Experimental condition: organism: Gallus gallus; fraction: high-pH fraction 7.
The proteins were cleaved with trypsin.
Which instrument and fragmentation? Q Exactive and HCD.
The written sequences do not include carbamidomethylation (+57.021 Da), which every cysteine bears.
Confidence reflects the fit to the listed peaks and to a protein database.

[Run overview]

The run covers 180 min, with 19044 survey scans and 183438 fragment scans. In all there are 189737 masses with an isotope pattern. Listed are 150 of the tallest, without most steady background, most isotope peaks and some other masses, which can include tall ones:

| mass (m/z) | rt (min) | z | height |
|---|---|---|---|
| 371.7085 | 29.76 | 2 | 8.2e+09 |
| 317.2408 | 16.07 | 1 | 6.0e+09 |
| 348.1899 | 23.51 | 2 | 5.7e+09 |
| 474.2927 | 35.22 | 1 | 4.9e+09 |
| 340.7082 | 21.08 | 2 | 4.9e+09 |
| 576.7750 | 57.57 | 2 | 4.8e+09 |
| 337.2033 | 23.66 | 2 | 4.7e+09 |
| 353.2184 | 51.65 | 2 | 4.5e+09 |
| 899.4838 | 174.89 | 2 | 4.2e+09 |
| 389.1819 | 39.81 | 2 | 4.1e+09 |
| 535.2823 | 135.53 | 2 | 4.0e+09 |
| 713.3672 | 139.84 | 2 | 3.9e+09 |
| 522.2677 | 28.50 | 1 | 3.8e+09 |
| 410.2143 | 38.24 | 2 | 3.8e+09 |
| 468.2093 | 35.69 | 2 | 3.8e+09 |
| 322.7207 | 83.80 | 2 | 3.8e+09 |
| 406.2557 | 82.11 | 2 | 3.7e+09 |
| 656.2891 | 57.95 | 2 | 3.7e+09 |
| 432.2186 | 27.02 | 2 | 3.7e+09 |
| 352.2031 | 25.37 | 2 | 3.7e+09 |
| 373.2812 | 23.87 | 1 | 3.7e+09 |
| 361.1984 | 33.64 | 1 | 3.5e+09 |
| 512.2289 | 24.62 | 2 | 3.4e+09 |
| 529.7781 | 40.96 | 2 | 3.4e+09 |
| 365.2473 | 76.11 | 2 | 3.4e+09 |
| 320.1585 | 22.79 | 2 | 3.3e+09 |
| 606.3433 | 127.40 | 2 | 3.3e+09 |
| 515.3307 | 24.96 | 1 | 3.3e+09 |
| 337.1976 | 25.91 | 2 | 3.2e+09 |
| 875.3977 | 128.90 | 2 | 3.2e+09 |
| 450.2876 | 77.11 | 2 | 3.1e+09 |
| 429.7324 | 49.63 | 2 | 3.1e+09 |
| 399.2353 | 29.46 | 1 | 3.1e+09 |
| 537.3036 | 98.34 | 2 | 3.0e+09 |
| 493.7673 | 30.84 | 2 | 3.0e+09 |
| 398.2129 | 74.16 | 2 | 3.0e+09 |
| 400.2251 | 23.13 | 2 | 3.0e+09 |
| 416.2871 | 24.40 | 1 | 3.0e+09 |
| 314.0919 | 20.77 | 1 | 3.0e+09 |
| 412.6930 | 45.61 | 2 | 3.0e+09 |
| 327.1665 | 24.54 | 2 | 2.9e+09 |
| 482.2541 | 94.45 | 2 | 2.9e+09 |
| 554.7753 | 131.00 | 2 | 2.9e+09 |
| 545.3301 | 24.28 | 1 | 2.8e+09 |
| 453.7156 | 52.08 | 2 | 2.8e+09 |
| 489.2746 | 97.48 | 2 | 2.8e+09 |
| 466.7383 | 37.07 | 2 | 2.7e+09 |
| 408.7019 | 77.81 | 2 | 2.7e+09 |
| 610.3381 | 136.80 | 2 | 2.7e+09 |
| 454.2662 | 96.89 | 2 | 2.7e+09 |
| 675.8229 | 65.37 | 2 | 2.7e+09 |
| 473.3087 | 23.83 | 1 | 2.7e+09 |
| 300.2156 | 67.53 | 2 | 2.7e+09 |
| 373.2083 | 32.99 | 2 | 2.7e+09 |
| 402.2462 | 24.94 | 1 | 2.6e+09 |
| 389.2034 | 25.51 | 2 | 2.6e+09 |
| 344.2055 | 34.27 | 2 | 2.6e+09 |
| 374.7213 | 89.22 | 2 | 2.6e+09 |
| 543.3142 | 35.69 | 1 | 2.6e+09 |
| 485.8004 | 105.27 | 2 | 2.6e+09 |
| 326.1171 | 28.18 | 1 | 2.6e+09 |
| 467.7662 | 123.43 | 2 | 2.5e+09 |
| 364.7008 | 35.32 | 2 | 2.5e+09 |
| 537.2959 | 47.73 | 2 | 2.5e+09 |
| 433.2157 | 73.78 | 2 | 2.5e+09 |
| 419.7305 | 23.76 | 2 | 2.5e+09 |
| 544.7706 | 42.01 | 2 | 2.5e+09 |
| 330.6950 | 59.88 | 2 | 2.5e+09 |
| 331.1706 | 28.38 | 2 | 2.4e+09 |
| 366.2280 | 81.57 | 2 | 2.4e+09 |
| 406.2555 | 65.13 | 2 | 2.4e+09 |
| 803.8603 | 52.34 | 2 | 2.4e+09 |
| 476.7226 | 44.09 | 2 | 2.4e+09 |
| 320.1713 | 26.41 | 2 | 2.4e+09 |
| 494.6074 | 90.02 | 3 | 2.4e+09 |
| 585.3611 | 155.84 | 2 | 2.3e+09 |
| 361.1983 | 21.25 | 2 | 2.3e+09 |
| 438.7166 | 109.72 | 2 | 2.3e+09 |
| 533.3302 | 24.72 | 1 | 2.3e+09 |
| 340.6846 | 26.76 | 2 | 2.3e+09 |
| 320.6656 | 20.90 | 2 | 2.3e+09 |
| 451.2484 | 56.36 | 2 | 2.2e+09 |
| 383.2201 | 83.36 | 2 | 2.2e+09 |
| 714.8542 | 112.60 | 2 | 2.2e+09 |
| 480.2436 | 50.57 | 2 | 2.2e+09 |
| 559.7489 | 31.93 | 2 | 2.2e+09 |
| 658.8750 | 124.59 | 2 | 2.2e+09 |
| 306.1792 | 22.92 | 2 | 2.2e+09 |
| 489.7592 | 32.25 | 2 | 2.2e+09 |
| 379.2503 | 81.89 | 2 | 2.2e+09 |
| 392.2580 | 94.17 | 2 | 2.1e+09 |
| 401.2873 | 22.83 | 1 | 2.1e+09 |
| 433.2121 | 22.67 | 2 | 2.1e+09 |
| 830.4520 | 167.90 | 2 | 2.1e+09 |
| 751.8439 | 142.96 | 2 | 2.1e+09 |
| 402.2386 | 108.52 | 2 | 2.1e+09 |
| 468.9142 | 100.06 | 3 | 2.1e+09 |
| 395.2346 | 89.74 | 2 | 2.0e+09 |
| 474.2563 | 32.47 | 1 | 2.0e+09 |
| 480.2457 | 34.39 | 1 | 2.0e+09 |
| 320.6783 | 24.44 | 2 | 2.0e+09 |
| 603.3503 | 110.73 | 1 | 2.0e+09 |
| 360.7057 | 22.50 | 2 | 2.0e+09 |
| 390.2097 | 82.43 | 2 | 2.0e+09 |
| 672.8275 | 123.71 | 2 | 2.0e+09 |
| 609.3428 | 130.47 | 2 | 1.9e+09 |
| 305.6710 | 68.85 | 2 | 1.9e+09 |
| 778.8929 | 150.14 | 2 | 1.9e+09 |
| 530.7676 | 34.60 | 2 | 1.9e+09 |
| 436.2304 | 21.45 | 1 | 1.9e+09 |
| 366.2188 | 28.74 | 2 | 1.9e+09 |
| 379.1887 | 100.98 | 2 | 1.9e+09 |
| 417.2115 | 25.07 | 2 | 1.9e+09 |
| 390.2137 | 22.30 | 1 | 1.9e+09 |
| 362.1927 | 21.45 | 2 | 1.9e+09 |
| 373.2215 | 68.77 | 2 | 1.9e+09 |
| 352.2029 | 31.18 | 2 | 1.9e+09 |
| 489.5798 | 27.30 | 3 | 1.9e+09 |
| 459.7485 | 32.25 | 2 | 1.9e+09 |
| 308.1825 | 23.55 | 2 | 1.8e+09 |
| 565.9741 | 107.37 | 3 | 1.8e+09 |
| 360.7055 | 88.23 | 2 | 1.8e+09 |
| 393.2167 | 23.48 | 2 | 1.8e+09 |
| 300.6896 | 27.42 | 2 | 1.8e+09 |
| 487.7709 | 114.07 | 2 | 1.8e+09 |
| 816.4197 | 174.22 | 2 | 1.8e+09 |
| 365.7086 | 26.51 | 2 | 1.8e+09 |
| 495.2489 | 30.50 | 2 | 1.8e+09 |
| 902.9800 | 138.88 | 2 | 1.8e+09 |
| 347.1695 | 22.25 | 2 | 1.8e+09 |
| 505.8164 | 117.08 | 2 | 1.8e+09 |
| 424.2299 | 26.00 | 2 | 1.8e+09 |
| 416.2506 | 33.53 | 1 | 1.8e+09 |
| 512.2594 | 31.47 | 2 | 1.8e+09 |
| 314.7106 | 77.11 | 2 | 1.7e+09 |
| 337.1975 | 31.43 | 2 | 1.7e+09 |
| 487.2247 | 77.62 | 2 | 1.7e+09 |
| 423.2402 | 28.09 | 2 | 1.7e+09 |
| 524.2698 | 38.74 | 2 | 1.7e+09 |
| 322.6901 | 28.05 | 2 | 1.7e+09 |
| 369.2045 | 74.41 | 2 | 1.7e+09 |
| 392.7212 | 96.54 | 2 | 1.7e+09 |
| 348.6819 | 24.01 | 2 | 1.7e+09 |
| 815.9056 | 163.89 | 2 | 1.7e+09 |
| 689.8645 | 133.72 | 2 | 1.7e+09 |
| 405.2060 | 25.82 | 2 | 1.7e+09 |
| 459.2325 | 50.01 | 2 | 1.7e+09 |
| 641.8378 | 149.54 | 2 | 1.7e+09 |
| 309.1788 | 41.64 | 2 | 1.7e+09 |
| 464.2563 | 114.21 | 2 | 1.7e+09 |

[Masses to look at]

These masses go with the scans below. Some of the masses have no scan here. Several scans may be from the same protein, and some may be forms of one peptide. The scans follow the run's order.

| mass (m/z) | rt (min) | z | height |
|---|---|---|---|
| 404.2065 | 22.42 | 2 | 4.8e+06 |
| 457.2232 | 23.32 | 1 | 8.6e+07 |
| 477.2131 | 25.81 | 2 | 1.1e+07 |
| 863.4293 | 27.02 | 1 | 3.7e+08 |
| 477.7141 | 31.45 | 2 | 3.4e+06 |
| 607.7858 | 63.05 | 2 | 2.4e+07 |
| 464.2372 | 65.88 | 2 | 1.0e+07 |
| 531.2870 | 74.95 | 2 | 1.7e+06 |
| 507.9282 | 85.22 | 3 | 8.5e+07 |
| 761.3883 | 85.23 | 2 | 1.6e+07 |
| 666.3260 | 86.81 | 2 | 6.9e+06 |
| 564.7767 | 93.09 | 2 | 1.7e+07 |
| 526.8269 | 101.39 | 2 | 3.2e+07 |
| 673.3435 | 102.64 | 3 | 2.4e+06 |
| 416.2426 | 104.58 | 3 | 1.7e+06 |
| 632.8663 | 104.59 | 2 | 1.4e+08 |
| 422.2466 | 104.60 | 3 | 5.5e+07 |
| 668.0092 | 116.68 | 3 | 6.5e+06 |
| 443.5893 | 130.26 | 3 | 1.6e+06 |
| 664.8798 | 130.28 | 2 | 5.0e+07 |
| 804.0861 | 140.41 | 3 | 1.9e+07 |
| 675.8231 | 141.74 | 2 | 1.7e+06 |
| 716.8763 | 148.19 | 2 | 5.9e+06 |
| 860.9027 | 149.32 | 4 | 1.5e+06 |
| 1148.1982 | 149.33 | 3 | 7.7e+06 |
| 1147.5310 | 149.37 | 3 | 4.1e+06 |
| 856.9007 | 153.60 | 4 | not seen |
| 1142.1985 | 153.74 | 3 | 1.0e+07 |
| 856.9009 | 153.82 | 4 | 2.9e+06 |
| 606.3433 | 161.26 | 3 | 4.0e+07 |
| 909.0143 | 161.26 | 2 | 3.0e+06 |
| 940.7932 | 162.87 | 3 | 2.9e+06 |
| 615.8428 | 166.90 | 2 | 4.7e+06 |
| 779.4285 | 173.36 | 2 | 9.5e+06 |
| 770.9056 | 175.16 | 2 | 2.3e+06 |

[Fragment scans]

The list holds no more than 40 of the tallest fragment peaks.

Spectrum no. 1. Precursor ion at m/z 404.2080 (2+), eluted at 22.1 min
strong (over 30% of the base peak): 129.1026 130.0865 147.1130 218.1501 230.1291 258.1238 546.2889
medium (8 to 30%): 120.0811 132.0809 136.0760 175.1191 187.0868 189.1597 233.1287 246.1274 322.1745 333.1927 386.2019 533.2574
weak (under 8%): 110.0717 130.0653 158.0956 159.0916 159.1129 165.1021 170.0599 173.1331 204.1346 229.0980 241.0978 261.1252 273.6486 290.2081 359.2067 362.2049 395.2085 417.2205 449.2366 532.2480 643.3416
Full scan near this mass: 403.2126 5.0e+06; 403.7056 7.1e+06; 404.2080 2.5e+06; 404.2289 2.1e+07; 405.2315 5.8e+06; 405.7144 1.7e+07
Ion assignments: 147.1130 -> y1, 362.2049 -> y3, 449.2366 -> y4, 546.2889 -> y5, 273.6486 -> y5++, 643.3416 -> y6, 322.1745 -> y6++, 261.1252 -> b2, 129.1026 -> y1-H2O, 130.0865 -> y1-NH3, 233.1287 -> a2, 136.0760 -> Y immonium
Top candidate: YPPSSQK picked at isotope +1
Confidence: very high, 99%
Other possibilities: nothing close
From: Aldehyde dehydrogenase (ALDH3A2, A0A8V1AKL9)

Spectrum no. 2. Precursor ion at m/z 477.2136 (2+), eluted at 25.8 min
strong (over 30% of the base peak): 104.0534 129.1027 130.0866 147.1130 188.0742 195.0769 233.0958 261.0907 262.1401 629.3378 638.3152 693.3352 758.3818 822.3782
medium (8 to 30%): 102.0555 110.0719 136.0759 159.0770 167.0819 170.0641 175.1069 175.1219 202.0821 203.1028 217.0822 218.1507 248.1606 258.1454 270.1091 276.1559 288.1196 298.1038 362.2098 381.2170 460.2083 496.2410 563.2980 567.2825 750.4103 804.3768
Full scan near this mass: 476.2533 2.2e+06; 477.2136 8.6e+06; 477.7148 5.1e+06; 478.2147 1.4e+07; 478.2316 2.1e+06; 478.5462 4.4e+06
Ion assignments: 147.1130 -> y1, 276.1559 -> y2, 693.3352 -> y5, 822.3782 -> y6, 261.0907 -> b2, 129.1027 -> y1-H2O, 130.0866 -> y1-NH3, 258.1454 -> y2-H2O, 629.3378 -> y5-CH4SO, 758.3818 -> y6-CH4SO, 233.0958 -> a2, 102.0555 -> E immonium, 104.0534 -> M immonium
Top candidate: MEM(+15.99)NREK
Confidence: moderate, 75%
Other possibilities: nothing close

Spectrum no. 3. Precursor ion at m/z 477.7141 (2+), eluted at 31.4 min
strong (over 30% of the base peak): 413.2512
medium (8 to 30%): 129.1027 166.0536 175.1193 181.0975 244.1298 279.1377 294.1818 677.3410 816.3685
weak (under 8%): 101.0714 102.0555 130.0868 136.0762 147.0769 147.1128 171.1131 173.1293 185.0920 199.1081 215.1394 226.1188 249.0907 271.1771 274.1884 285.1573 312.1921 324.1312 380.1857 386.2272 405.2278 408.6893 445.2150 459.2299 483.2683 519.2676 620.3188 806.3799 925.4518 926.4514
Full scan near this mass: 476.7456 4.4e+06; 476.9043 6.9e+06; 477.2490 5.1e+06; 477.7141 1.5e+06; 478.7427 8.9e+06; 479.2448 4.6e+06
Ion assignments: 175.1193 -> y1, 274.1884 -> y2, 405.2278 -> y3, 519.2676 -> y4, 620.3188 -> y5, 677.3410 -> y6, 806.3799 -> y7, 249.0907 -> a2, 445.2150 -> parent-CH4SO++, 102.0555 -> E immonium
Top candidate: M(+15.99)EGTNMVR picked at isotope +1
Confidence: very high, 99%
Other possibilities: nothing close
From: Aldehyde dehydrogenase (ALDH3A2, A0A8V1AKL9)

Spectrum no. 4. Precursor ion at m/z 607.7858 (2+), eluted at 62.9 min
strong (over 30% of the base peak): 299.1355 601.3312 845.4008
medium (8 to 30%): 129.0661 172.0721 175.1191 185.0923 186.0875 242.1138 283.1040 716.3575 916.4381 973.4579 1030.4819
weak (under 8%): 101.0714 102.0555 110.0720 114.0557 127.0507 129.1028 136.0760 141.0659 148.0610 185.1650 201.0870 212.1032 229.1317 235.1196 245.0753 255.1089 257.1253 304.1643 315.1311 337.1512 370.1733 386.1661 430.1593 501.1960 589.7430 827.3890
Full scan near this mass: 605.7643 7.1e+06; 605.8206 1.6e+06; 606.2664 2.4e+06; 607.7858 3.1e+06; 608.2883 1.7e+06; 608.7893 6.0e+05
Ion assignments: 175.1191 -> y1, 304.1643 -> y2, 601.3312 -> y5, 716.3575 -> y6, 845.4008 -> y7, 916.4381 -> y8, 973.4579 -> y9, 1030.4819 -> y10, 114.0557 -> b1, 185.0923 -> b2, 242.1138 -> b3, 299.1355 -> b4, 370.1733 -> b5, 827.3890 -> y7-H2O, 101.0714 -> internal-AG-CO, 129.0661 -> internal-AG, 186.0875 -> internal-AGG, 201.0870 -> internal-AE, 245.0753 -> internal-ED, 257.1253 -> internal-AGGA, 315.1311 -> internal-GGAE, 102.0555 -> E immonium
Top candidate: (+42.01)-AAGGAEDPSLER
Confidence: very high, 99%
Other possibilities: nothing close
From: POC1 centriolar protein homolog A (POC1A, A0A8V1A6T9)

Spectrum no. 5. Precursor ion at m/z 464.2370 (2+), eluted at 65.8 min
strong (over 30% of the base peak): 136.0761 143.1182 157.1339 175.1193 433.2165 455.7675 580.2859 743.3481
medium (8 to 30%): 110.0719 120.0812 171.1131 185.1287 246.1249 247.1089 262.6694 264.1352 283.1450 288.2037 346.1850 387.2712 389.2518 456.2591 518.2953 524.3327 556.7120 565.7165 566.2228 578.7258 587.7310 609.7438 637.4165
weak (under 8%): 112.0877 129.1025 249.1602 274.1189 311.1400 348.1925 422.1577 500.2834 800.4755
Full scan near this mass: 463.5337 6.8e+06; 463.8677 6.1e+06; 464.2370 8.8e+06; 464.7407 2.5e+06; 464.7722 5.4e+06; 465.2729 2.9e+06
Ion assignments: 175.1193 -> y1, 346.1850 -> y3, 433.2165 -> y4, 580.2859 -> y5, 743.3481 -> y6, 185.1287 -> b2, 348.1925 -> b3, 157.1339 -> a2, 283.1450 -> internal-YF-CO, 311.1400 -> internal-YF, 112.0877 -> R-NH3 immonium, 120.0812 -> F immonium, 136.0761 -> Y immonium
Top candidate: ALYFSGNR
Confidence: very high, 99%
Other possibilities: nothing close
From: Selenoprotein O (SELENOO, A0A8V0X2T6)

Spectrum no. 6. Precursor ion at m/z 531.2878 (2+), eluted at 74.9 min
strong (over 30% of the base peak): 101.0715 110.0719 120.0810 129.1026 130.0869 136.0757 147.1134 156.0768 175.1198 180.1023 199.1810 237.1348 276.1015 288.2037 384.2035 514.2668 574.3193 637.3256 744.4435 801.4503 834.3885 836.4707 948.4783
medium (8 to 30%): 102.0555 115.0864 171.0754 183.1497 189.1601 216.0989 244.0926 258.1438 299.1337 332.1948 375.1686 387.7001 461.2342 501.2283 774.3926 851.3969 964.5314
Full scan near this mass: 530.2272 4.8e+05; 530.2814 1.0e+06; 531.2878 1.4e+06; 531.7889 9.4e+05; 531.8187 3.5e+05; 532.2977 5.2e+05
Ion assignments: 147.1134 -> y1, 332.1948 -> y3, 461.2342 -> y4, 574.3193 -> y5, 801.4503 -> y7, 948.4783 -> y8, 375.1686 -> b3, 129.1026 -> y1-H2O, 130.0869 -> y1-NH3, 258.1438 -> y2-NH3, 101.0715 -> Q immonium, 102.0555 -> E immonium
Top candidate: IM(+15.99)NLLEGQK
Confidence: very high, 99%
Other possibilities: nothing close
From: Aldehyde dehydrogenase (ALDH3A2, A0A8V1AKL9)

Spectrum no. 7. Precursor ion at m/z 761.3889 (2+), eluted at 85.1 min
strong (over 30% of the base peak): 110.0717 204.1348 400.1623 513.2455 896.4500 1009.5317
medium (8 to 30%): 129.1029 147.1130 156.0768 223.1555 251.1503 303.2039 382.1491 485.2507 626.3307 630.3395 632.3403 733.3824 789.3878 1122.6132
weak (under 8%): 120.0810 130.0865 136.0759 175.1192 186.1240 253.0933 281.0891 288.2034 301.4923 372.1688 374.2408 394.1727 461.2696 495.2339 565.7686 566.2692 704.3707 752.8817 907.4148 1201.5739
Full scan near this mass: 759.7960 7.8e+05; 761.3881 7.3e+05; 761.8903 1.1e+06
Ion assignments: 147.1130 -> y1, 204.1348 -> y2, 303.2039 -> y3, 374.2408 -> y4, 461.2696 -> y5, 632.3403 -> y7, 733.3824 -> y8, 896.4500 -> y9, 1009.5317 -> y10, 1122.6132 -> y11, 630.3395 -> y12++, 400.1623 -> b3, 513.2455 -> b4, 626.3307 -> b5, 789.3878 -> b6, 129.1029 -> y1-H2O, 130.0865 -> y1-NH3, 186.1240 -> y2-H2O, 382.1491 -> b3-H2O, 495.2339 -> b4-H2O, 565.7686 -> b10-H2O++, 1201.5739 -> b11-H2O, 372.1688 -> a3, 485.2507 -> a4, 752.8817 -> parent-NH3++, 223.1555 -> internal-HI-CO, 251.1503 -> internal-HI, 253.0933 -> internal-DH, 110.0717 -> H immonium, 120.0810 -> F immonium, 136.0759 -> Y immonium, 566.2692 -> b10-H2O++ iso1
Top candidate: FDHILYTGNSAVGK
Confidence: very high, 99%
Other possibilities: nothing close
From: Aldehyde dehydrogenase (ALDH3A2, A0A8V1AKL9)

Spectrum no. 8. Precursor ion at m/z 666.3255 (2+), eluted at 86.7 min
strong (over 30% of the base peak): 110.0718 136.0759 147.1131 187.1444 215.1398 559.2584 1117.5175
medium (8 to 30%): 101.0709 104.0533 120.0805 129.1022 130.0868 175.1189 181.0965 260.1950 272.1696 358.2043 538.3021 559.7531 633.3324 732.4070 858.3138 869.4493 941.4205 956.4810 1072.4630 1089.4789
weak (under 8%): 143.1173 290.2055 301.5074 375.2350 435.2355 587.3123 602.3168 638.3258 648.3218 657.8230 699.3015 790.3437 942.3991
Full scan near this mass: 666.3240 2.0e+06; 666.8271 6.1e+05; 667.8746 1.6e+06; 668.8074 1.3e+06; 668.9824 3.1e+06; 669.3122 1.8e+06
Ion assignments: no ion series assigned
Top candidate: unknown

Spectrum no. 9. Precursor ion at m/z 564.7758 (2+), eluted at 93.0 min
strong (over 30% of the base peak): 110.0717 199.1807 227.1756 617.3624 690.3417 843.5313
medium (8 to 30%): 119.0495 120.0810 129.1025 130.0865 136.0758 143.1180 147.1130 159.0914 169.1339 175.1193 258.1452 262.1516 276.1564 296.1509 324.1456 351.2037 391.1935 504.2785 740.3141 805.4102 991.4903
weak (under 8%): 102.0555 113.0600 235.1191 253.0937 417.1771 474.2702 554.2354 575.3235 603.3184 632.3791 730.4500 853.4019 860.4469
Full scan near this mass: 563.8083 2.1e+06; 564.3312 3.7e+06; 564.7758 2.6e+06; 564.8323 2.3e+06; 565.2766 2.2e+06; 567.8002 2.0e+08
Ion assignments: 147.1130 -> y1, 276.1564 -> y2, 575.3235 -> y4, 805.4102 -> y6, 991.4903 -> y7, 324.1456 -> b2, 554.2354 -> b4, 740.3141 -> b5, 853.4019 -> b6, 129.1025 -> y1-H2O, 130.0865 -> y1-NH3, 258.1452 -> y2-H2O, 296.1509 -> a2, 417.1771 -> internal-WTE, 102.0555 -> E immonium, 110.0717 -> H immonium, 159.0914 -> W immonium
Top candidate: HWTEWLEK
Confidence: very high, 99%
Other possibilities: nothing close
From: Selenoprotein O (SELENOO, A0A8V0X2T6)

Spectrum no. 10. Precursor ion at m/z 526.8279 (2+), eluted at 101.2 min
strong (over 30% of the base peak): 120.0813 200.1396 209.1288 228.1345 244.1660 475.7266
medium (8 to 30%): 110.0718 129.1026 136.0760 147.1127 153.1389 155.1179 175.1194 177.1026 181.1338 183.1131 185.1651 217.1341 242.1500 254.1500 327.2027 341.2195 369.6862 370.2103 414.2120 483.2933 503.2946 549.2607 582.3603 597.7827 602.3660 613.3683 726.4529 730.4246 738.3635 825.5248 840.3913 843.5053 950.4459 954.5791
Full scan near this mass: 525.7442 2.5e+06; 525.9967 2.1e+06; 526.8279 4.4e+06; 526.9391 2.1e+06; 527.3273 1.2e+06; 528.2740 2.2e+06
Ion assignments: 147.1127 -> y1, 244.1660 -> y2, 613.3683 -> y6, 726.4529 -> y7, 825.5248 -> y8, 228.1345 -> b2, 327.2027 -> b3, 129.1026 -> y1-H2O, 200.1396 -> a2, 242.1500 -> internal-AAV, 341.2195 -> internal-VLQ, 370.2103 -> internal-QAAV
Top candidate: NIVLQAAVPK
Confidence: very high, 99%
Other possibilities: nothing close
From: Golgi associated, gamma adaptin ear containing, ARF binding protein 3 (GGA3, A0A8V1AES0)

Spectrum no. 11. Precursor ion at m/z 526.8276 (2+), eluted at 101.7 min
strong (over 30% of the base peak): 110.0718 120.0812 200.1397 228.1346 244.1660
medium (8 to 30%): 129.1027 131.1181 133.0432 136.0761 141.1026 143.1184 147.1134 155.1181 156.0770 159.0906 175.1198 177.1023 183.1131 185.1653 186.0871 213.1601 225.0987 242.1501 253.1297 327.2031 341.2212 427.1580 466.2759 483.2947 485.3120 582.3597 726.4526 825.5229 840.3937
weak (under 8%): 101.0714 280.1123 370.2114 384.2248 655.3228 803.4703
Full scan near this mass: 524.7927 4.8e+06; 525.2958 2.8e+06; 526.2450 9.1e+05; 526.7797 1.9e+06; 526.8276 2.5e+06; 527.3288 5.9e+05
The same precursor as scan 10. Shared peaks include that scan's b2, b3, y1, y2, y7 and y8.
Ion assignments: 147.1134 -> y1, 244.1660 -> y2, 485.3120 -> y5, 726.4526 -> y7, 825.5229 -> y8, 228.1346 -> b2, 327.2031 -> b3, 129.1027 -> y1-H2O, 200.1397 -> a2, 242.1501 -> internal-AAV, 341.2212 -> internal-VLQ, 370.2114 -> internal-QAAV, 384.2248 -> internal-LQAA, 101.0714 -> Q immonium
Top candidate: NIVLQAAVPK
Confidence: very high, 99%
Other possibilities: nothing close
From: Golgi associated, gamma adaptin ear containing, ARF binding protein 3 (GGA3, A0A8V1AES0)

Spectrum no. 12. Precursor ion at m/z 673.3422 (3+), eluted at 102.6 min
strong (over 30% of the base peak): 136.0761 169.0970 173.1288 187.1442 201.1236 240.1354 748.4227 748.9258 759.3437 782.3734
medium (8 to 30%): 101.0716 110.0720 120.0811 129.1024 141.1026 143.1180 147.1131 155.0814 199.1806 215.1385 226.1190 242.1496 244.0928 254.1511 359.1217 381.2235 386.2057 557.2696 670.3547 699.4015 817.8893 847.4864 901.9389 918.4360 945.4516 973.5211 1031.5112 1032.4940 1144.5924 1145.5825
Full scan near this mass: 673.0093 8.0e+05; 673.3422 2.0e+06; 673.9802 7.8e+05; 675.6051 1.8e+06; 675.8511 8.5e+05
Ion assignments: 147.1131 -> y1, 381.2235 -> y3, 759.3437 -> y7, 945.4516 -> y9, 782.3734 -> y15++, 817.8893 -> y16++, 901.9389 -> y18++, 215.1385 -> b2, 129.1024 -> y1-H2O, 187.1442 -> a2, 226.1190 -> internal-APG, 240.1354 -> internal-PAA, 557.2696 -> internal-PAAPGY, 110.0720 -> H immonium, 136.0761 -> Y immonium
Top candidate: TIPAAPGYLTSSVGSSM(+15.99)PHK picked at isotope +1
Confidence: high, 90%
Other possibilities: nothing close
From: Golgi associated, gamma adaptin ear containing, ARF binding protein 3 (GGA3, A0A8V1AES0)

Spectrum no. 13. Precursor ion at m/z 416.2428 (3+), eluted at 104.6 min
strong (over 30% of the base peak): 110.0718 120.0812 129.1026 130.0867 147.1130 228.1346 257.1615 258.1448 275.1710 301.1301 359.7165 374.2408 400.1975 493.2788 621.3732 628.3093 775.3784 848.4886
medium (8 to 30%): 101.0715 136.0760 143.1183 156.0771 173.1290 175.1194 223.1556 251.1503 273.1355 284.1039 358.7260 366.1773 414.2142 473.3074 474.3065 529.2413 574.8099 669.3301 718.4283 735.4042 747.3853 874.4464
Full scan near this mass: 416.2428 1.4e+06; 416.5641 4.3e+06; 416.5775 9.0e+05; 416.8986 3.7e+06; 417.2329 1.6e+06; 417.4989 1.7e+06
Ion assignments: 147.1130 -> y1, 374.2408 -> y4, 251.1503 -> b2, 129.1026 -> y1-H2O, 130.0867 -> y1-NH3, 223.1556 -> a2, 228.1346 -> internal-LGG, 110.0718 -> H immonium
Top candidate: HLT(-18.01)PVTLELGGK
Confidence: very low, 15%
Other possibilities: HLTPVT(-18.01)LELGGK (very low, 15%); HLTPVTLE(-18.01)LGGK (very low, 5%)
From: Aldehyde dehydrogenase (ALDH3A2, A0A8V1AKL9) (or a close relative), if the peptide is right

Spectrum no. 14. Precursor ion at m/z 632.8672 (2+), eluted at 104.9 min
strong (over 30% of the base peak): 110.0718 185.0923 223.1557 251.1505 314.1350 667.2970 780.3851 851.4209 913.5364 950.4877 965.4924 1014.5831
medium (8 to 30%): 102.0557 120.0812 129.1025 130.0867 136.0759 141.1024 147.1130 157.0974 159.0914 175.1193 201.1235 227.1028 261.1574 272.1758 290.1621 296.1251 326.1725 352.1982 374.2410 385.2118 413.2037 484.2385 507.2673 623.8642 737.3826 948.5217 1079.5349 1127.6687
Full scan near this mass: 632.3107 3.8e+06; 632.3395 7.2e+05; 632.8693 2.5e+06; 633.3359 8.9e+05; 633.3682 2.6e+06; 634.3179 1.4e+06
Ion assignments: 147.1130 -> y1, 261.1574 -> y3, 374.2410 -> y4, 913.5364 -> y9, 1014.5831 -> y10, 1127.6687 -> y11, 251.1505 -> b2, 352.1982 -> b3, 129.1025 -> y1-H2O, 130.0867 -> y1-NH3, 223.1557 -> a2, 623.8642 -> parent-H2O++, 102.0557 -> E immonium, 110.0718 -> H immonium
Top candidate: HLTPVTLELGGK
Confidence: very high, 98%
Other possibilities: nothing close
From: Aldehyde dehydrogenase (ALDH3A2, A0A8V1AKL9) (or a close relative)
Probable co-eluting peptide: SPEVALCFANR [z=2] - 175.1193 -> y1, 185.0923 -> b2, 314.1350 -> b3, 413.2037 -> b4, 484.2385 -> b5, 507.2673 -> y4, 667.2970 -> y5, 780.3851 -> y6, 851.4209 -> y7, 950.4877 -> y8, 1079.5349 -> y9

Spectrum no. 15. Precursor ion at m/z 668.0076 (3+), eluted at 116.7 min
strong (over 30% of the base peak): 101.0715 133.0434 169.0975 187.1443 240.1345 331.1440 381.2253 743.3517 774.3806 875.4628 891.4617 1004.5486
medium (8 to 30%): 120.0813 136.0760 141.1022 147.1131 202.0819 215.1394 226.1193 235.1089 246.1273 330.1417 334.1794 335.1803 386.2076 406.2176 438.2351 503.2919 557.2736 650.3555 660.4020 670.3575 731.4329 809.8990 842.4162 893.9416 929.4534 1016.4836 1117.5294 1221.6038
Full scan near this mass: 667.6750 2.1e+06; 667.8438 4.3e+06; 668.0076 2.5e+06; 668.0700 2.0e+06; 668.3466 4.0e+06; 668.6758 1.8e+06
Ion assignments: 147.1131 -> y1, 381.2253 -> y3, 743.3517 -> y7, 842.4162 -> y8, 929.4534 -> y9, 1016.4836 -> y10, 1117.5294 -> y11, 774.3806 -> y15++, 809.8990 -> y16++, 893.9416 -> y18++, 215.1394 -> b2, 187.1443 -> a2, 226.1193 -> internal-APG, 240.1345 -> internal-PAA, 334.1794 -> internal-GYL, 557.2736 -> internal-PAAPGY, 136.0760 -> Y immonium
Top candidate: TIPAAPGYLTSSVGSSMPHK picked at isotope +1
Confidence: very high, 99%
Other possibilities: nothing close
From: Golgi associated, gamma adaptin ear containing, ARF binding protein 3 (GGA3, A0A8V1AES0)

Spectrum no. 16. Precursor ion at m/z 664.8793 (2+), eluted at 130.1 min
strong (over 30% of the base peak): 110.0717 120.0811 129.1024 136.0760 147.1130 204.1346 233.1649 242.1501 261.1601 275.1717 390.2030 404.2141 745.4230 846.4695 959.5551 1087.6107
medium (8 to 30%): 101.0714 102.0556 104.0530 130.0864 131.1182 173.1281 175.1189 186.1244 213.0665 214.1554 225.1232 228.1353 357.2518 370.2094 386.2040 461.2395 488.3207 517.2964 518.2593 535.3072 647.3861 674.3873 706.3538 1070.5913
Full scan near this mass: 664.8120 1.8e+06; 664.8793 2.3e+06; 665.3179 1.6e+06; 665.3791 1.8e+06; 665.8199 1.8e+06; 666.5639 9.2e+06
Ion assignments: 175.1189 -> y1, 488.3207 -> y4, 674.3873 -> y6, 745.4230 -> y7, 846.4695 -> y8, 959.5551 -> y9, 1087.6107 -> y10, 242.1501 -> b2, 370.2094 -> b3, 1070.5913 -> y10-NH3, 535.3072 -> y10-H2O++, 225.1232 -> b2-NH3, 214.1554 -> a2, 101.0714 -> Q immonium
Top candidate: LQQLTAADLLSR
Confidence: very high, 98%
Other possibilities: nothing close
From: Selenoprotein O (SELENOO, A0A8V0X2T6)

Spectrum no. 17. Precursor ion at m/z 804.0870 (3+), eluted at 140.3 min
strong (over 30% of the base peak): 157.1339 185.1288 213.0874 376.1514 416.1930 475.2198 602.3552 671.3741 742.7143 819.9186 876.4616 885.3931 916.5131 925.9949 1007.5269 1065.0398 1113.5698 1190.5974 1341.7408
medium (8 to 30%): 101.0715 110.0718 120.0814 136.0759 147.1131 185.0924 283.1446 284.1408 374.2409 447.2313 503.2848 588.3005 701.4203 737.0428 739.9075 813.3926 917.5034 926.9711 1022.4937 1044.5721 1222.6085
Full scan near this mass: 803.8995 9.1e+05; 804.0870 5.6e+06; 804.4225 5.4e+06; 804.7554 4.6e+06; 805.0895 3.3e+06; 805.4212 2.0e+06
Ion assignments: 147.1131 -> y1, 374.2409 -> y3, 503.2848 -> y4, 602.3552 -> y5, 701.4203 -> y6, 916.5131 -> y8, 1044.5721 -> y9, 1341.7408 -> y12, 671.3741 -> y12++, 739.9075 -> y13++, 819.9186 -> y14++, 876.4616 -> y15++, 925.9949 -> y16++, 1007.5269 -> y17++, 1065.0398 -> y18++, 1113.5698 -> y19++, 742.7143 -> y19+++, 185.1288 -> b2, 157.1339 -> a2, 185.0924 -> internal-PS, 213.0874 -> internal-PD, 376.1514 -> internal-PDY, 475.2198 -> internal-PDYV, 588.3005 -> internal-PDYVL, 101.0715 -> Q immonium, 110.0718 -> H immonium, 136.0759 -> Y immonium
Top candidate: IAPDYVLCHPSIQSQVVENIK
Confidence: very high, 99%
Other possibilities: nothing close
From: Aldehyde dehydrogenase (ALDH3A2, A0A8V1AKL9)

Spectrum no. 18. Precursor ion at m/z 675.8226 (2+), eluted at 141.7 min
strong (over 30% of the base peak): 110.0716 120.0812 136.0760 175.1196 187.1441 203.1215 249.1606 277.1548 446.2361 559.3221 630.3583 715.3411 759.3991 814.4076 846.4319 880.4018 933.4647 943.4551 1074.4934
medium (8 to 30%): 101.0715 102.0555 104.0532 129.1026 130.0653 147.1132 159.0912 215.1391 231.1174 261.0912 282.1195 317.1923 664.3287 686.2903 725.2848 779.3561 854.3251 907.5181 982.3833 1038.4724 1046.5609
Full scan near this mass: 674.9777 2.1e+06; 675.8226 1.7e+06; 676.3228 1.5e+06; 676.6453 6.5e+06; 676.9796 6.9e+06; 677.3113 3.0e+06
Ion assignments: 175.1196 -> y1, 715.3411 -> y5, 814.4076 -> y6, 943.4551 -> y7, 1074.4934 -> y8, 277.1548 -> b2, 249.1606 -> a2, 102.0555 -> E immonium, 104.0532 -> M immonium, 120.0812 -> F immonium, 136.0760 -> Y immonium
Top candidate: LYMEVFEYTR
Confidence: very high, 99%
Other possibilities: nothing close
From: F-box only protein 11 (FBXO11, Q86XK2, Homo sapiens)

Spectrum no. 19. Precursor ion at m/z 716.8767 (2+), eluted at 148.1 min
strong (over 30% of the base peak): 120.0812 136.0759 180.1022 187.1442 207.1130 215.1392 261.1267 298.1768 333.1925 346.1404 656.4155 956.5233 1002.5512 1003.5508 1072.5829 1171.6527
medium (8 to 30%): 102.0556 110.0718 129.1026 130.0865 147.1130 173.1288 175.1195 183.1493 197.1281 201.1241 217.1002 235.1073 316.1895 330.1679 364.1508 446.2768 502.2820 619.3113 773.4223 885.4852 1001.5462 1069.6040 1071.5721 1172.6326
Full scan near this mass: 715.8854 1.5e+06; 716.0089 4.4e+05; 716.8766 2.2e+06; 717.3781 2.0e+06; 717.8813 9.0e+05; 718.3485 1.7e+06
Ion assignments: 147.1130 -> y1, 333.1925 -> y2, 446.2768 -> y3, 656.4155 -> y5, 885.4852 -> y7, 956.5233 -> y8, 1069.6040 -> y9, 235.1073 -> b2, 364.1508 -> b3, 129.1026 -> y1-H2O, 130.0865 -> y1-NH3, 217.1002 -> b2-H2O, 346.1404 -> b3-H2O, 207.1130 -> a2, 330.1679 -> internal-SEL, 102.0556 -> E immonium, 120.0812 -> F immonium
Top candidate: FSELANDPILWK
Confidence: very high, 99%
Other possibilities: nothing close
From: F-box only protein 11 (FBXO11, Q86XK2, Homo sapiens)

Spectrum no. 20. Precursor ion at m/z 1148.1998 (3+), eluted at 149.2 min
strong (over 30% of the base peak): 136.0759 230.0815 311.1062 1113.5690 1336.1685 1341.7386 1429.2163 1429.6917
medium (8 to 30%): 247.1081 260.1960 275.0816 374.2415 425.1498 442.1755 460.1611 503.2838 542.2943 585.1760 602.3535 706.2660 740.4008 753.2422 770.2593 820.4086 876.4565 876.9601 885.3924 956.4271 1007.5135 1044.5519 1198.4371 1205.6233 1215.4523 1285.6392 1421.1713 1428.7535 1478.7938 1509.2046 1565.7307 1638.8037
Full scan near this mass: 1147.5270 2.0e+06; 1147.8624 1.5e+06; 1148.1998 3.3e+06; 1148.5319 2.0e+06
Ion assignments: 260.1960 -> y2, 374.2415 -> y3, 503.2838 -> y4, 602.3535 -> y5, 1044.5519 -> y9, 1341.7386 -> y12, 1478.7938 -> y13, 1638.8037 -> y14, 876.4565 -> y15++, 1007.5135 -> y17++, 1113.5690 -> y19++, 1205.6233 -> y21++, 1285.6392 -> y22++, 1336.1685 -> y23++, 1565.7307 -> y27++, 311.1062 -> b2, 425.1498 -> b3, 585.1760 -> b4, 770.2593 -> b6, 1215.4523 -> b10, 247.1081 -> b2-CH4SO, 753.2422 -> b6-NH3, 1198.4371 -> b10-NH3, 275.0816 -> internal-NC, 460.1611 -> internal-NCGQ, 136.0759 -> Y immonium, 876.9601 -> y15++ iso1
Top candidate: YM(+15.99)NCGQTCIAPDYVLCHPSIQSQVVENIK picked at isotope +2
Confidence: very high, 99%
Other possibilities: nothing close
From: Aldehyde dehydrogenase (ALDH3A2, A0A8V1AKL9)

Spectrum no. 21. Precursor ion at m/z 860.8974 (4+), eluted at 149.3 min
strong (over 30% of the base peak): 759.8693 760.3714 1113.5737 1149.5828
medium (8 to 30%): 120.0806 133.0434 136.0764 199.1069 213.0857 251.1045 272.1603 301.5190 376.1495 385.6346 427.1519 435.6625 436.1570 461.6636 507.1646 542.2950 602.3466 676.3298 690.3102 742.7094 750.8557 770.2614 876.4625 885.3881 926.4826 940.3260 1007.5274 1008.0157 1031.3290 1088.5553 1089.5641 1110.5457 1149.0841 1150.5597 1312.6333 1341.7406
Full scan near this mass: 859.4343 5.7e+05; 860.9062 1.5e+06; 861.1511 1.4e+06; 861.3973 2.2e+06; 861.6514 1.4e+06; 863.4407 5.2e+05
Relative to scan 17, this peptide measures about 1030.32 Da heavier. The peaks in common include scan 17's y5, y12, y15++, y17++, y19++ and y19+++.
Ion assignments: 602.3466 -> y5, 1341.7406 -> y12, 876.4625 -> y15++, 1007.5274 -> y17++, 1113.5737 -> y19++, 742.7094 -> y19+++, 1149.0841 -> y20++, 770.2614 -> b6, 1031.3290 -> b8, 376.1495 -> internal-PDY, 133.0434 -> C(cam) immonium, 136.0764 -> Y immonium, 1149.5828 -> y20++ iso1
Top candidate: YM(+15.99)NCGQTCIAPDYVLCHPSIQSQVVENIK
Confidence: high, 90%
Other possibilities: nothing close
From: Aldehyde dehydrogenase (ALDH3A2, A0A8V1AKL9)

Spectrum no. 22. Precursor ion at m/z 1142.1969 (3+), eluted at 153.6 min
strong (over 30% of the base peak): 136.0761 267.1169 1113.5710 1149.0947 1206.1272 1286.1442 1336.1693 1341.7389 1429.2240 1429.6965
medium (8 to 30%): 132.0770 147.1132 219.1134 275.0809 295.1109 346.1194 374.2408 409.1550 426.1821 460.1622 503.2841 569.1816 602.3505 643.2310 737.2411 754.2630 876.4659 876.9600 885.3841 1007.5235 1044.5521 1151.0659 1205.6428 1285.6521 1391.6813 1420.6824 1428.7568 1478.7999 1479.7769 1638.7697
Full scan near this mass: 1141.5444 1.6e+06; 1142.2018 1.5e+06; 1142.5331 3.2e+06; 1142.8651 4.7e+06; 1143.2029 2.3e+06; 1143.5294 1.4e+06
Relative to scan 21, this peptide measures about 15.99 Da lighter. Shared peaks include scan 21's y5, y12, y15++, y17++, y19++ and y20++. Moved by the same mass: that scan's b6 to 754.2630.
Ion assignments: 147.1132 -> y1, 374.2408 -> y3, 503.2841 -> y4, 602.3505 -> y5, 1044.5521 -> y9, 1341.7389 -> y12, 1478.7999 -> y13, 876.4659 -> y15++, 1007.5235 -> y17++, 1113.5710 -> y19++, 1149.0947 -> y20++, 1205.6428 -> y21++, 1285.6521 -> y22++, 1336.1693 -> y23++, 295.1109 -> b2, 409.1550 -> b3, 569.1816 -> b4, 754.2630 -> b6, 1391.6813 -> y24-NH3++, 737.2411 -> b6-NH3, 267.1169 -> a2, 275.0809 -> internal-NC, 346.1194 -> internal-CGQ, 460.1622 -> internal-NCGQ, 136.0761 -> Y immonium, 876.9600 -> y15++ iso1, 1286.1442 -> y22++ iso1
Top candidate: YMNCGQTCIAPDYVLCHPSIQSQVVENIK
Confidence: very high, 99%
Other possibilities: nothing close
From: Aldehyde dehydrogenase (ALDH3A2, A0A8V1AKL9)

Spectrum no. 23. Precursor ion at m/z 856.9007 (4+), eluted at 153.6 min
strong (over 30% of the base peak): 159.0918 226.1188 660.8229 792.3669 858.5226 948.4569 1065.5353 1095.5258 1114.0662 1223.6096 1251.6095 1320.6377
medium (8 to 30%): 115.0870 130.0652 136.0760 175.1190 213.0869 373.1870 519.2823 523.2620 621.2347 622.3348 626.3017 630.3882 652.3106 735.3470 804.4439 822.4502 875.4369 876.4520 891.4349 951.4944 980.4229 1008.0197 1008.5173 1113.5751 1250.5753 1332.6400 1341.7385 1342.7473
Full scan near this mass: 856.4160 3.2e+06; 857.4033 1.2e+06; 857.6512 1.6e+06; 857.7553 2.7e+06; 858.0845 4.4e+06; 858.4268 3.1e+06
Same neutral mass as scan 22, at another charge and at about the same time. The peaks in common include scan 22's y12, y15++ and y19++.
Ion assignments: 1341.7385 -> y12, 876.4520 -> y15++, 1113.5751 -> y19++, 136.0760 -> Y immonium, 1342.7473 -> y12 iso1
Top candidate: YMNCGQTCIAPDYVLCHPSIQSQVVENIK
Confidence: low, 60%
Other possibilities: nothing close
From: Aldehyde dehydrogenase (ALDH3A2, A0A8V1AKL9), if the peptide is right

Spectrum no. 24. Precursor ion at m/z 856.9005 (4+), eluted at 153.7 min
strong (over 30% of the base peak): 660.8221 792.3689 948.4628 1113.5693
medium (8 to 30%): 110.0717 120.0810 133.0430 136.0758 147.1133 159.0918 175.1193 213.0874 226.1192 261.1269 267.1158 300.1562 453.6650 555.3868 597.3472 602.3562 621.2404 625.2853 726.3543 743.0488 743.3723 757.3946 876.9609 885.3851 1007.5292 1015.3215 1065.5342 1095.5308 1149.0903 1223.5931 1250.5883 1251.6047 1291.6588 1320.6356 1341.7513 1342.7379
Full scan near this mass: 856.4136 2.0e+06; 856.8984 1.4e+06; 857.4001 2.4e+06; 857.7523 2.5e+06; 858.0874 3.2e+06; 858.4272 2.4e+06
Same neutral mass as scan 22, at another charge and at about the same time. The peaks in common include scan 22's y1, y5, y12, y17++, y19++ and y20++.
Ion assignments: 147.1133 -> y1, 602.3562 -> y5, 1341.7513 -> y12, 1007.5292 -> y17++, 1113.5693 -> y19++, 1149.0903 -> y20++, 267.1158 -> a2, 110.0717 -> H immonium, 133.0430 -> C(cam) immonium, 136.0758 -> Y immonium
Top candidate: YMNCGQTCIAPDYVLCHPSIQSQVVENIK
Confidence: low, 60%
Other possibilities: nothing close
From: Aldehyde dehydrogenase (ALDH3A2, A0A8V1AKL9), if the peptide is right

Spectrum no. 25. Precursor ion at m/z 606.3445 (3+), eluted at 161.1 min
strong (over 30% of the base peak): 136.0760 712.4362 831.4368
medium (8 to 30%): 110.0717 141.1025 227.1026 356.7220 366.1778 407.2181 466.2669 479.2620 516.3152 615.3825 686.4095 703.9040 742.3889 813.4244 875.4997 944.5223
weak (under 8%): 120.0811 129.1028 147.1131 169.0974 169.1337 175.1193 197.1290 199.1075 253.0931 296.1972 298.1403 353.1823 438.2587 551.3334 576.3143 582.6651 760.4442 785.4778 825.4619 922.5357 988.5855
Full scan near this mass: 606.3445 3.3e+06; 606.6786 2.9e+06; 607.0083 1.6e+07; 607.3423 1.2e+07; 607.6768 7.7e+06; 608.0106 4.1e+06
Ion assignments: 147.1131 -> y1, 686.4095 -> y6, 785.4778 -> y7, 922.5357 -> y8, 703.9040 -> y13++, 760.4442 -> y14++, 582.6651 -> y16+++, 169.0974 -> b2, 298.1403 -> b3, 129.1028 -> y1-H2O, 141.1025 -> a2, 110.0717 -> H immonium
Top candidate: APEISLANVHVPLESIK
Confidence: high, 90%
Other possibilities: nothing close
From: Golgi associated, gamma adaptin ear containing, ARF binding protein 3 (GGA3, A0A8V1AES0)

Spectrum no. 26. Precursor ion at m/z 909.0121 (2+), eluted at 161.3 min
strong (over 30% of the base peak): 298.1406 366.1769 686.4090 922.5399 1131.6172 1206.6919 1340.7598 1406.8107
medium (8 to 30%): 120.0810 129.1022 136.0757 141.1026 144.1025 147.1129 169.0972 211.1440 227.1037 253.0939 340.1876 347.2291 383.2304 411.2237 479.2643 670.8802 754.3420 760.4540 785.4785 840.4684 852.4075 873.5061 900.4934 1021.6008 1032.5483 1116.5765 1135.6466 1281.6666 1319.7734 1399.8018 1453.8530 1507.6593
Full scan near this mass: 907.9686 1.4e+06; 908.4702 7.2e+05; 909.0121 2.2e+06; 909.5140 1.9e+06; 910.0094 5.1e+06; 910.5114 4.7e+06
Same neutral mass as scan 25, at another charge and at about the same time. Recurring here: scan 25's b2, b3, y1, y6, y7, y8 and y14++.
Ion assignments: 147.1129 -> y1, 347.2291 -> y3, 686.4090 -> y6, 785.4785 -> y7, 922.5399 -> y8, 1021.6008 -> y9, 1135.6466 -> y10, 1206.6919 -> y11, 1319.7734 -> y12, 1406.8107 -> y13, 760.4540 -> y14++, 169.0972 -> b2, 298.1406 -> b3, 411.2237 -> b4, 1032.5483 -> b10, 1131.6172 -> b11, 129.1022 -> y1-H2O, 141.1026 -> a2, 383.2304 -> a4, 900.4934 -> parent-NH3++, 211.1440 -> internal-PL, 227.1037 -> internal-PE, 340.1876 -> internal-PEI
Top candidate: APEISLANVHVPLESIK
Confidence: very high, 99%
Other possibilities: nothing close
From: Golgi associated, gamma adaptin ear containing, ARF binding protein 3 (GGA3, A0A8V1AES0)

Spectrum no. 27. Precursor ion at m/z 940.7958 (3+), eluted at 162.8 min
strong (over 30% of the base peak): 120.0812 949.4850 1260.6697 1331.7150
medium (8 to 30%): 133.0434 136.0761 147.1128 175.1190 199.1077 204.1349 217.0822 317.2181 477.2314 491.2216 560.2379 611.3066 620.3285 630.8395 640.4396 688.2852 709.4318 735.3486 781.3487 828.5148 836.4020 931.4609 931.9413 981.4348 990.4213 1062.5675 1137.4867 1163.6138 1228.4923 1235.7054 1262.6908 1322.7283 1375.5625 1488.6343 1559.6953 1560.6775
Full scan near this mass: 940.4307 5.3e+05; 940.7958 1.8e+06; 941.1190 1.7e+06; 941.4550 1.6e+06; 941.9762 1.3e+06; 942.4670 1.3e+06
Ion assignments: 147.1128 -> y1, 620.3285 -> y6, 735.3486 -> y7, 836.4020 -> y8, 949.4850 -> y9, 1062.5675 -> y10, 1163.6138 -> y11, 1260.6697 -> y12, 630.8395 -> y12++, 1331.7150 -> y13, 781.3487 -> b8, 981.4348 -> b10, 491.2216 -> b10++, 1228.4923 -> b12, 1375.5625 -> b13, 688.2852 -> b13++, 1488.6343 -> b14, 1559.6953 -> b15, 931.4609 -> y9-H2O, 199.1077 -> internal-PT, 217.0822 -> internal-TD, 120.0812 -> F immonium, 133.0434 -> C(cam) immonium
Top candidate: IAHGGETDEASCFIAPTILTDVSAESK picked at isotope +1
Confidence: high, 90%
Other possibilities: nothing close
From: Aldehyde dehydrogenase (ALDH3A2, A0A8V1AKL9)

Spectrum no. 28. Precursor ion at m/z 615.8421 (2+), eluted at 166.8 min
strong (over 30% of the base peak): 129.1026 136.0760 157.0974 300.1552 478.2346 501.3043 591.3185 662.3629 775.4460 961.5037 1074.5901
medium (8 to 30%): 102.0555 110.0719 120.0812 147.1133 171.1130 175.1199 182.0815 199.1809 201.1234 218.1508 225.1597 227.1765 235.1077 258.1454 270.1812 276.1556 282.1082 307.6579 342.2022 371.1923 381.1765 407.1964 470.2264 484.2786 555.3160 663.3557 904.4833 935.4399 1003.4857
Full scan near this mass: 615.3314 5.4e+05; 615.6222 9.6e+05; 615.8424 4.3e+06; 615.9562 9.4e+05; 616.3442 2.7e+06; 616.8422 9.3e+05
Ion assignments: 147.1133 -> y1, 276.1556 -> y2, 407.1964 -> y3, 478.2346 -> y4, 591.3185 -> y5, 775.4460 -> y7, 904.4833 -> y8, 961.5037 -> y9, 1074.5901 -> y10, 157.0974 -> b2, 270.1812 -> b3, 258.1454 -> y2-H2O, 129.1026 -> a2, 171.1130 -> internal-LG, 300.1552 -> internal-LGE, 371.1923 -> internal-GELA, 102.0555 -> E immonium
Top candidate: GVLGELALAMEK
Confidence: very high, 99%
Other possibilities: nothing close
From: Aldehyde dehydrogenase (ALDH3A2, A0A8V1AKL9)

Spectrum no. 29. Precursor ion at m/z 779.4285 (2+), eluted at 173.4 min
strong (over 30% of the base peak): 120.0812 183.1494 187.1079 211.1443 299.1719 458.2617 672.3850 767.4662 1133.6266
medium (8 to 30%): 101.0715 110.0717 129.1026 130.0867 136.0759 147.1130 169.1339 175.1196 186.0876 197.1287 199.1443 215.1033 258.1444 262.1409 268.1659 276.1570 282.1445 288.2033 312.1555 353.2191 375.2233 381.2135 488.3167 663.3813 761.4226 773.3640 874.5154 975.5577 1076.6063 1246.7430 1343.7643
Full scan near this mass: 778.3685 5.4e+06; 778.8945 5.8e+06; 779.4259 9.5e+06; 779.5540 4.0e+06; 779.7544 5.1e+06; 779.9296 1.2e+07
Ion assignments: 147.1130 -> y1, 276.1570 -> y2, 375.2233 -> y3, 761.4226 -> y6, 874.5154 -> y7, 975.5577 -> y8, 1076.6063 -> y9, 1133.6266 -> y10, 1343.7643 -> y12, 672.3850 -> y12++, 215.1033 -> b2, 312.1555 -> b3, 129.1026 -> y1-H2O, 130.0867 -> y1-NH3, 258.1444 -> y2-H2O, 663.3813 -> y12-H2O++, 187.1079 -> a2, 169.1339 -> internal-VP-CO, 183.1494 -> internal-PL-CO, 197.1287 -> internal-VP, 211.1443 -> internal-PL, 268.1659 -> internal-PLG
Top candidate: DVPLGTTLCIIVEK
Confidence: high, 90%
Other possibilities: nothing close

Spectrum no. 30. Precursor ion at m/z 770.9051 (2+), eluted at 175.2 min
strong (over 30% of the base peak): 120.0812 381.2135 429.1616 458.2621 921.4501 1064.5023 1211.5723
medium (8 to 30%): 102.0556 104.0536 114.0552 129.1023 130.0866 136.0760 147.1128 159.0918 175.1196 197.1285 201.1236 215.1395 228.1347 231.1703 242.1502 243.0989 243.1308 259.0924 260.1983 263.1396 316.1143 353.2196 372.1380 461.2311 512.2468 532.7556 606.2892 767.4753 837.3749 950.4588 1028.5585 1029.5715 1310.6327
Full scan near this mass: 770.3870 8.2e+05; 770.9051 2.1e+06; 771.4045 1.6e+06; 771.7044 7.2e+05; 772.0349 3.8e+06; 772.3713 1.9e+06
Ion assignments: 147.1128 -> y1, 458.2621 -> y4, 767.4753 -> y7, 1029.5715 -> y9, 381.2135 -> b4, 512.2468 -> b5, 129.1023 -> y1-H2O, 130.0866 -> y1-NH3, 353.2196 -> a4, 104.0536 -> M immonium, 120.0812 -> F immonium
Top candidate: (-17.03)-QGIVMFDPVIPVDK
Confidence: high, 90%
Other possibilities: nothing close
From: Golgi associated, gamma adaptin ear containing, ARF binding protein 3 (GGA3, A0A8V1AES0)

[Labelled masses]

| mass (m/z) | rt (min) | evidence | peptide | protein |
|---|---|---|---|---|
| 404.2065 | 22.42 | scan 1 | YPPSSQK picked at isotope +1 | ALDH3A2 |
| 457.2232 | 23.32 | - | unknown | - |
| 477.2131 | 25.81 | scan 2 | MEM(+15.99)NREK (uncertain) | - |
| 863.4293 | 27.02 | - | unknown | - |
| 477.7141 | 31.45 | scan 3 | M(+15.99)EGTNMVR picked at isotope +1 | ALDH3A2 |
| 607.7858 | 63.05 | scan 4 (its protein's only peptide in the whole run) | (+42.01)-AAGGAEDPSLER | POC1A (rests on one peptide) |
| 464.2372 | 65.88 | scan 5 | ALYFSGNR | SELENOO |
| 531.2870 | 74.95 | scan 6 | IM(+15.99)NLLEGQK | ALDH3A2 |
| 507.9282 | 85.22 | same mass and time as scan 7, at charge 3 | FDHILYTGNSAVGK | ALDH3A2 |
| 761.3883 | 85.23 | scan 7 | FDHILYTGNSAVGK | ALDH3A2 |
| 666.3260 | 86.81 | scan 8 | unknown | - |
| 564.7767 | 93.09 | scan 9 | HWTEWLEK | SELENOO |
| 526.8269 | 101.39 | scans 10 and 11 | NIVLQAAVPK | GGA3 |
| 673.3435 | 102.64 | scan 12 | TIPAAPGYLTSSVGSSM(+15.99)PHK picked at isotope +1 | GGA3 |
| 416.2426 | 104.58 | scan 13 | HLT(-18.01)PVTLELGGK (only a guess) | ALDH3A2 (or a close relative), if the peptide is right |
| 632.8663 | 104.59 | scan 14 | HLTPVTLELGGK | ALDH3A2 (or a close relative) |
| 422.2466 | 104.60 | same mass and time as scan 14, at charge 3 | HLTPVTLELGGK | ALDH3A2 (or a close relative) |
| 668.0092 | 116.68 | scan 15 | TIPAAPGYLTSSVGSSMPHK picked at isotope +1 | GGA3 |
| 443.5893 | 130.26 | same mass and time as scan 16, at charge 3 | LQQLTAADLLSR | SELENOO |
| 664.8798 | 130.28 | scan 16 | LQQLTAADLLSR | SELENOO |
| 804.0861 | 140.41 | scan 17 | IAPDYVLCHPSIQSQVVENIK | ALDH3A2 |
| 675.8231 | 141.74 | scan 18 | LYMEVFEYTR | FBXO11 |
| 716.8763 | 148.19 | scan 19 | FSELANDPILWK | FBXO11 |
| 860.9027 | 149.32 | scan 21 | YM(+15.99)NCGQTCIAPDYVLCHPSIQSQVVENIK | ALDH3A2 |
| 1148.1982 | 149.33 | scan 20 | YM(+15.99)NCGQTCIAPDYVLCHPSIQSQVVENIK picked at isotope +2 | ALDH3A2 |
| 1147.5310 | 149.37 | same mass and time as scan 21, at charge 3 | YM(+15.99)NCGQTCIAPDYVLCHPSIQSQVVENIK | ALDH3A2 |
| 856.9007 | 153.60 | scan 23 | YMNCGQTCIAPDYVLCHPSIQSQVVENIK (uncertain) | ALDH3A2, if the peptide is right |
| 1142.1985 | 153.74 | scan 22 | YMNCGQTCIAPDYVLCHPSIQSQVVENIK | ALDH3A2 |
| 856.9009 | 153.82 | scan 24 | YMNCGQTCIAPDYVLCHPSIQSQVVENIK (uncertain) | ALDH3A2, if the peptide is right |
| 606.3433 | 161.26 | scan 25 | APEISLANVHVPLESIK | GGA3 |
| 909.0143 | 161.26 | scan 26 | APEISLANVHVPLESIK | GGA3 |
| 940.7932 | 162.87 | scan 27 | IAHGGETDEASCFIAPTILTDVSAESK picked at isotope +1 | ALDH3A2 |
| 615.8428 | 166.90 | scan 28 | GVLGELALAMEK | ALDH3A2 |
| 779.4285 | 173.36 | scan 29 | DVPLGTTLCIIVEK | - |
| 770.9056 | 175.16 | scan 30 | (-17.03)-QGIVMFDPVIPVDK | GGA3 |

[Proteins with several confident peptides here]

- Scans 1, 3, 6, 7, 14, 17, 20, 21, 22, 27 and 28: 9 peptides of Aldehyde dehydrogenase (ALDH3A2, A0A8V1AKL9). These scans cover residues 66-77, 181-194, 203-214, 237-265, 294-329 and 435-449 of its 512 residues. 1 of the peptides could also come from a close relative. Scans 13, 23 and 24 may belong here too.
- Scans 5, 9 and 16: 3 peptides of Selenoprotein O (SELENOO, A0A8V0X2T6). These scans cover residues 111-118, 529-540 and 544-551 of its 656 residues.
- Scans 10, 11, 12, 15, 25, 26 and 30: 4 peptides of Golgi associated, gamma adaptin ear containing, ARF binding protein 3 (GGA3, A0A8V1AES0). These scans cover residues 260-273, 623-642, 726-742 and 791-800 of its 873 residues.
- Scans 18 and 19: 2 peptides of F-box only protein 11 (FBXO11, Q86XK2, Homo sapiens). These scans cover residues 186-197 and 199-208 of its 927 residues.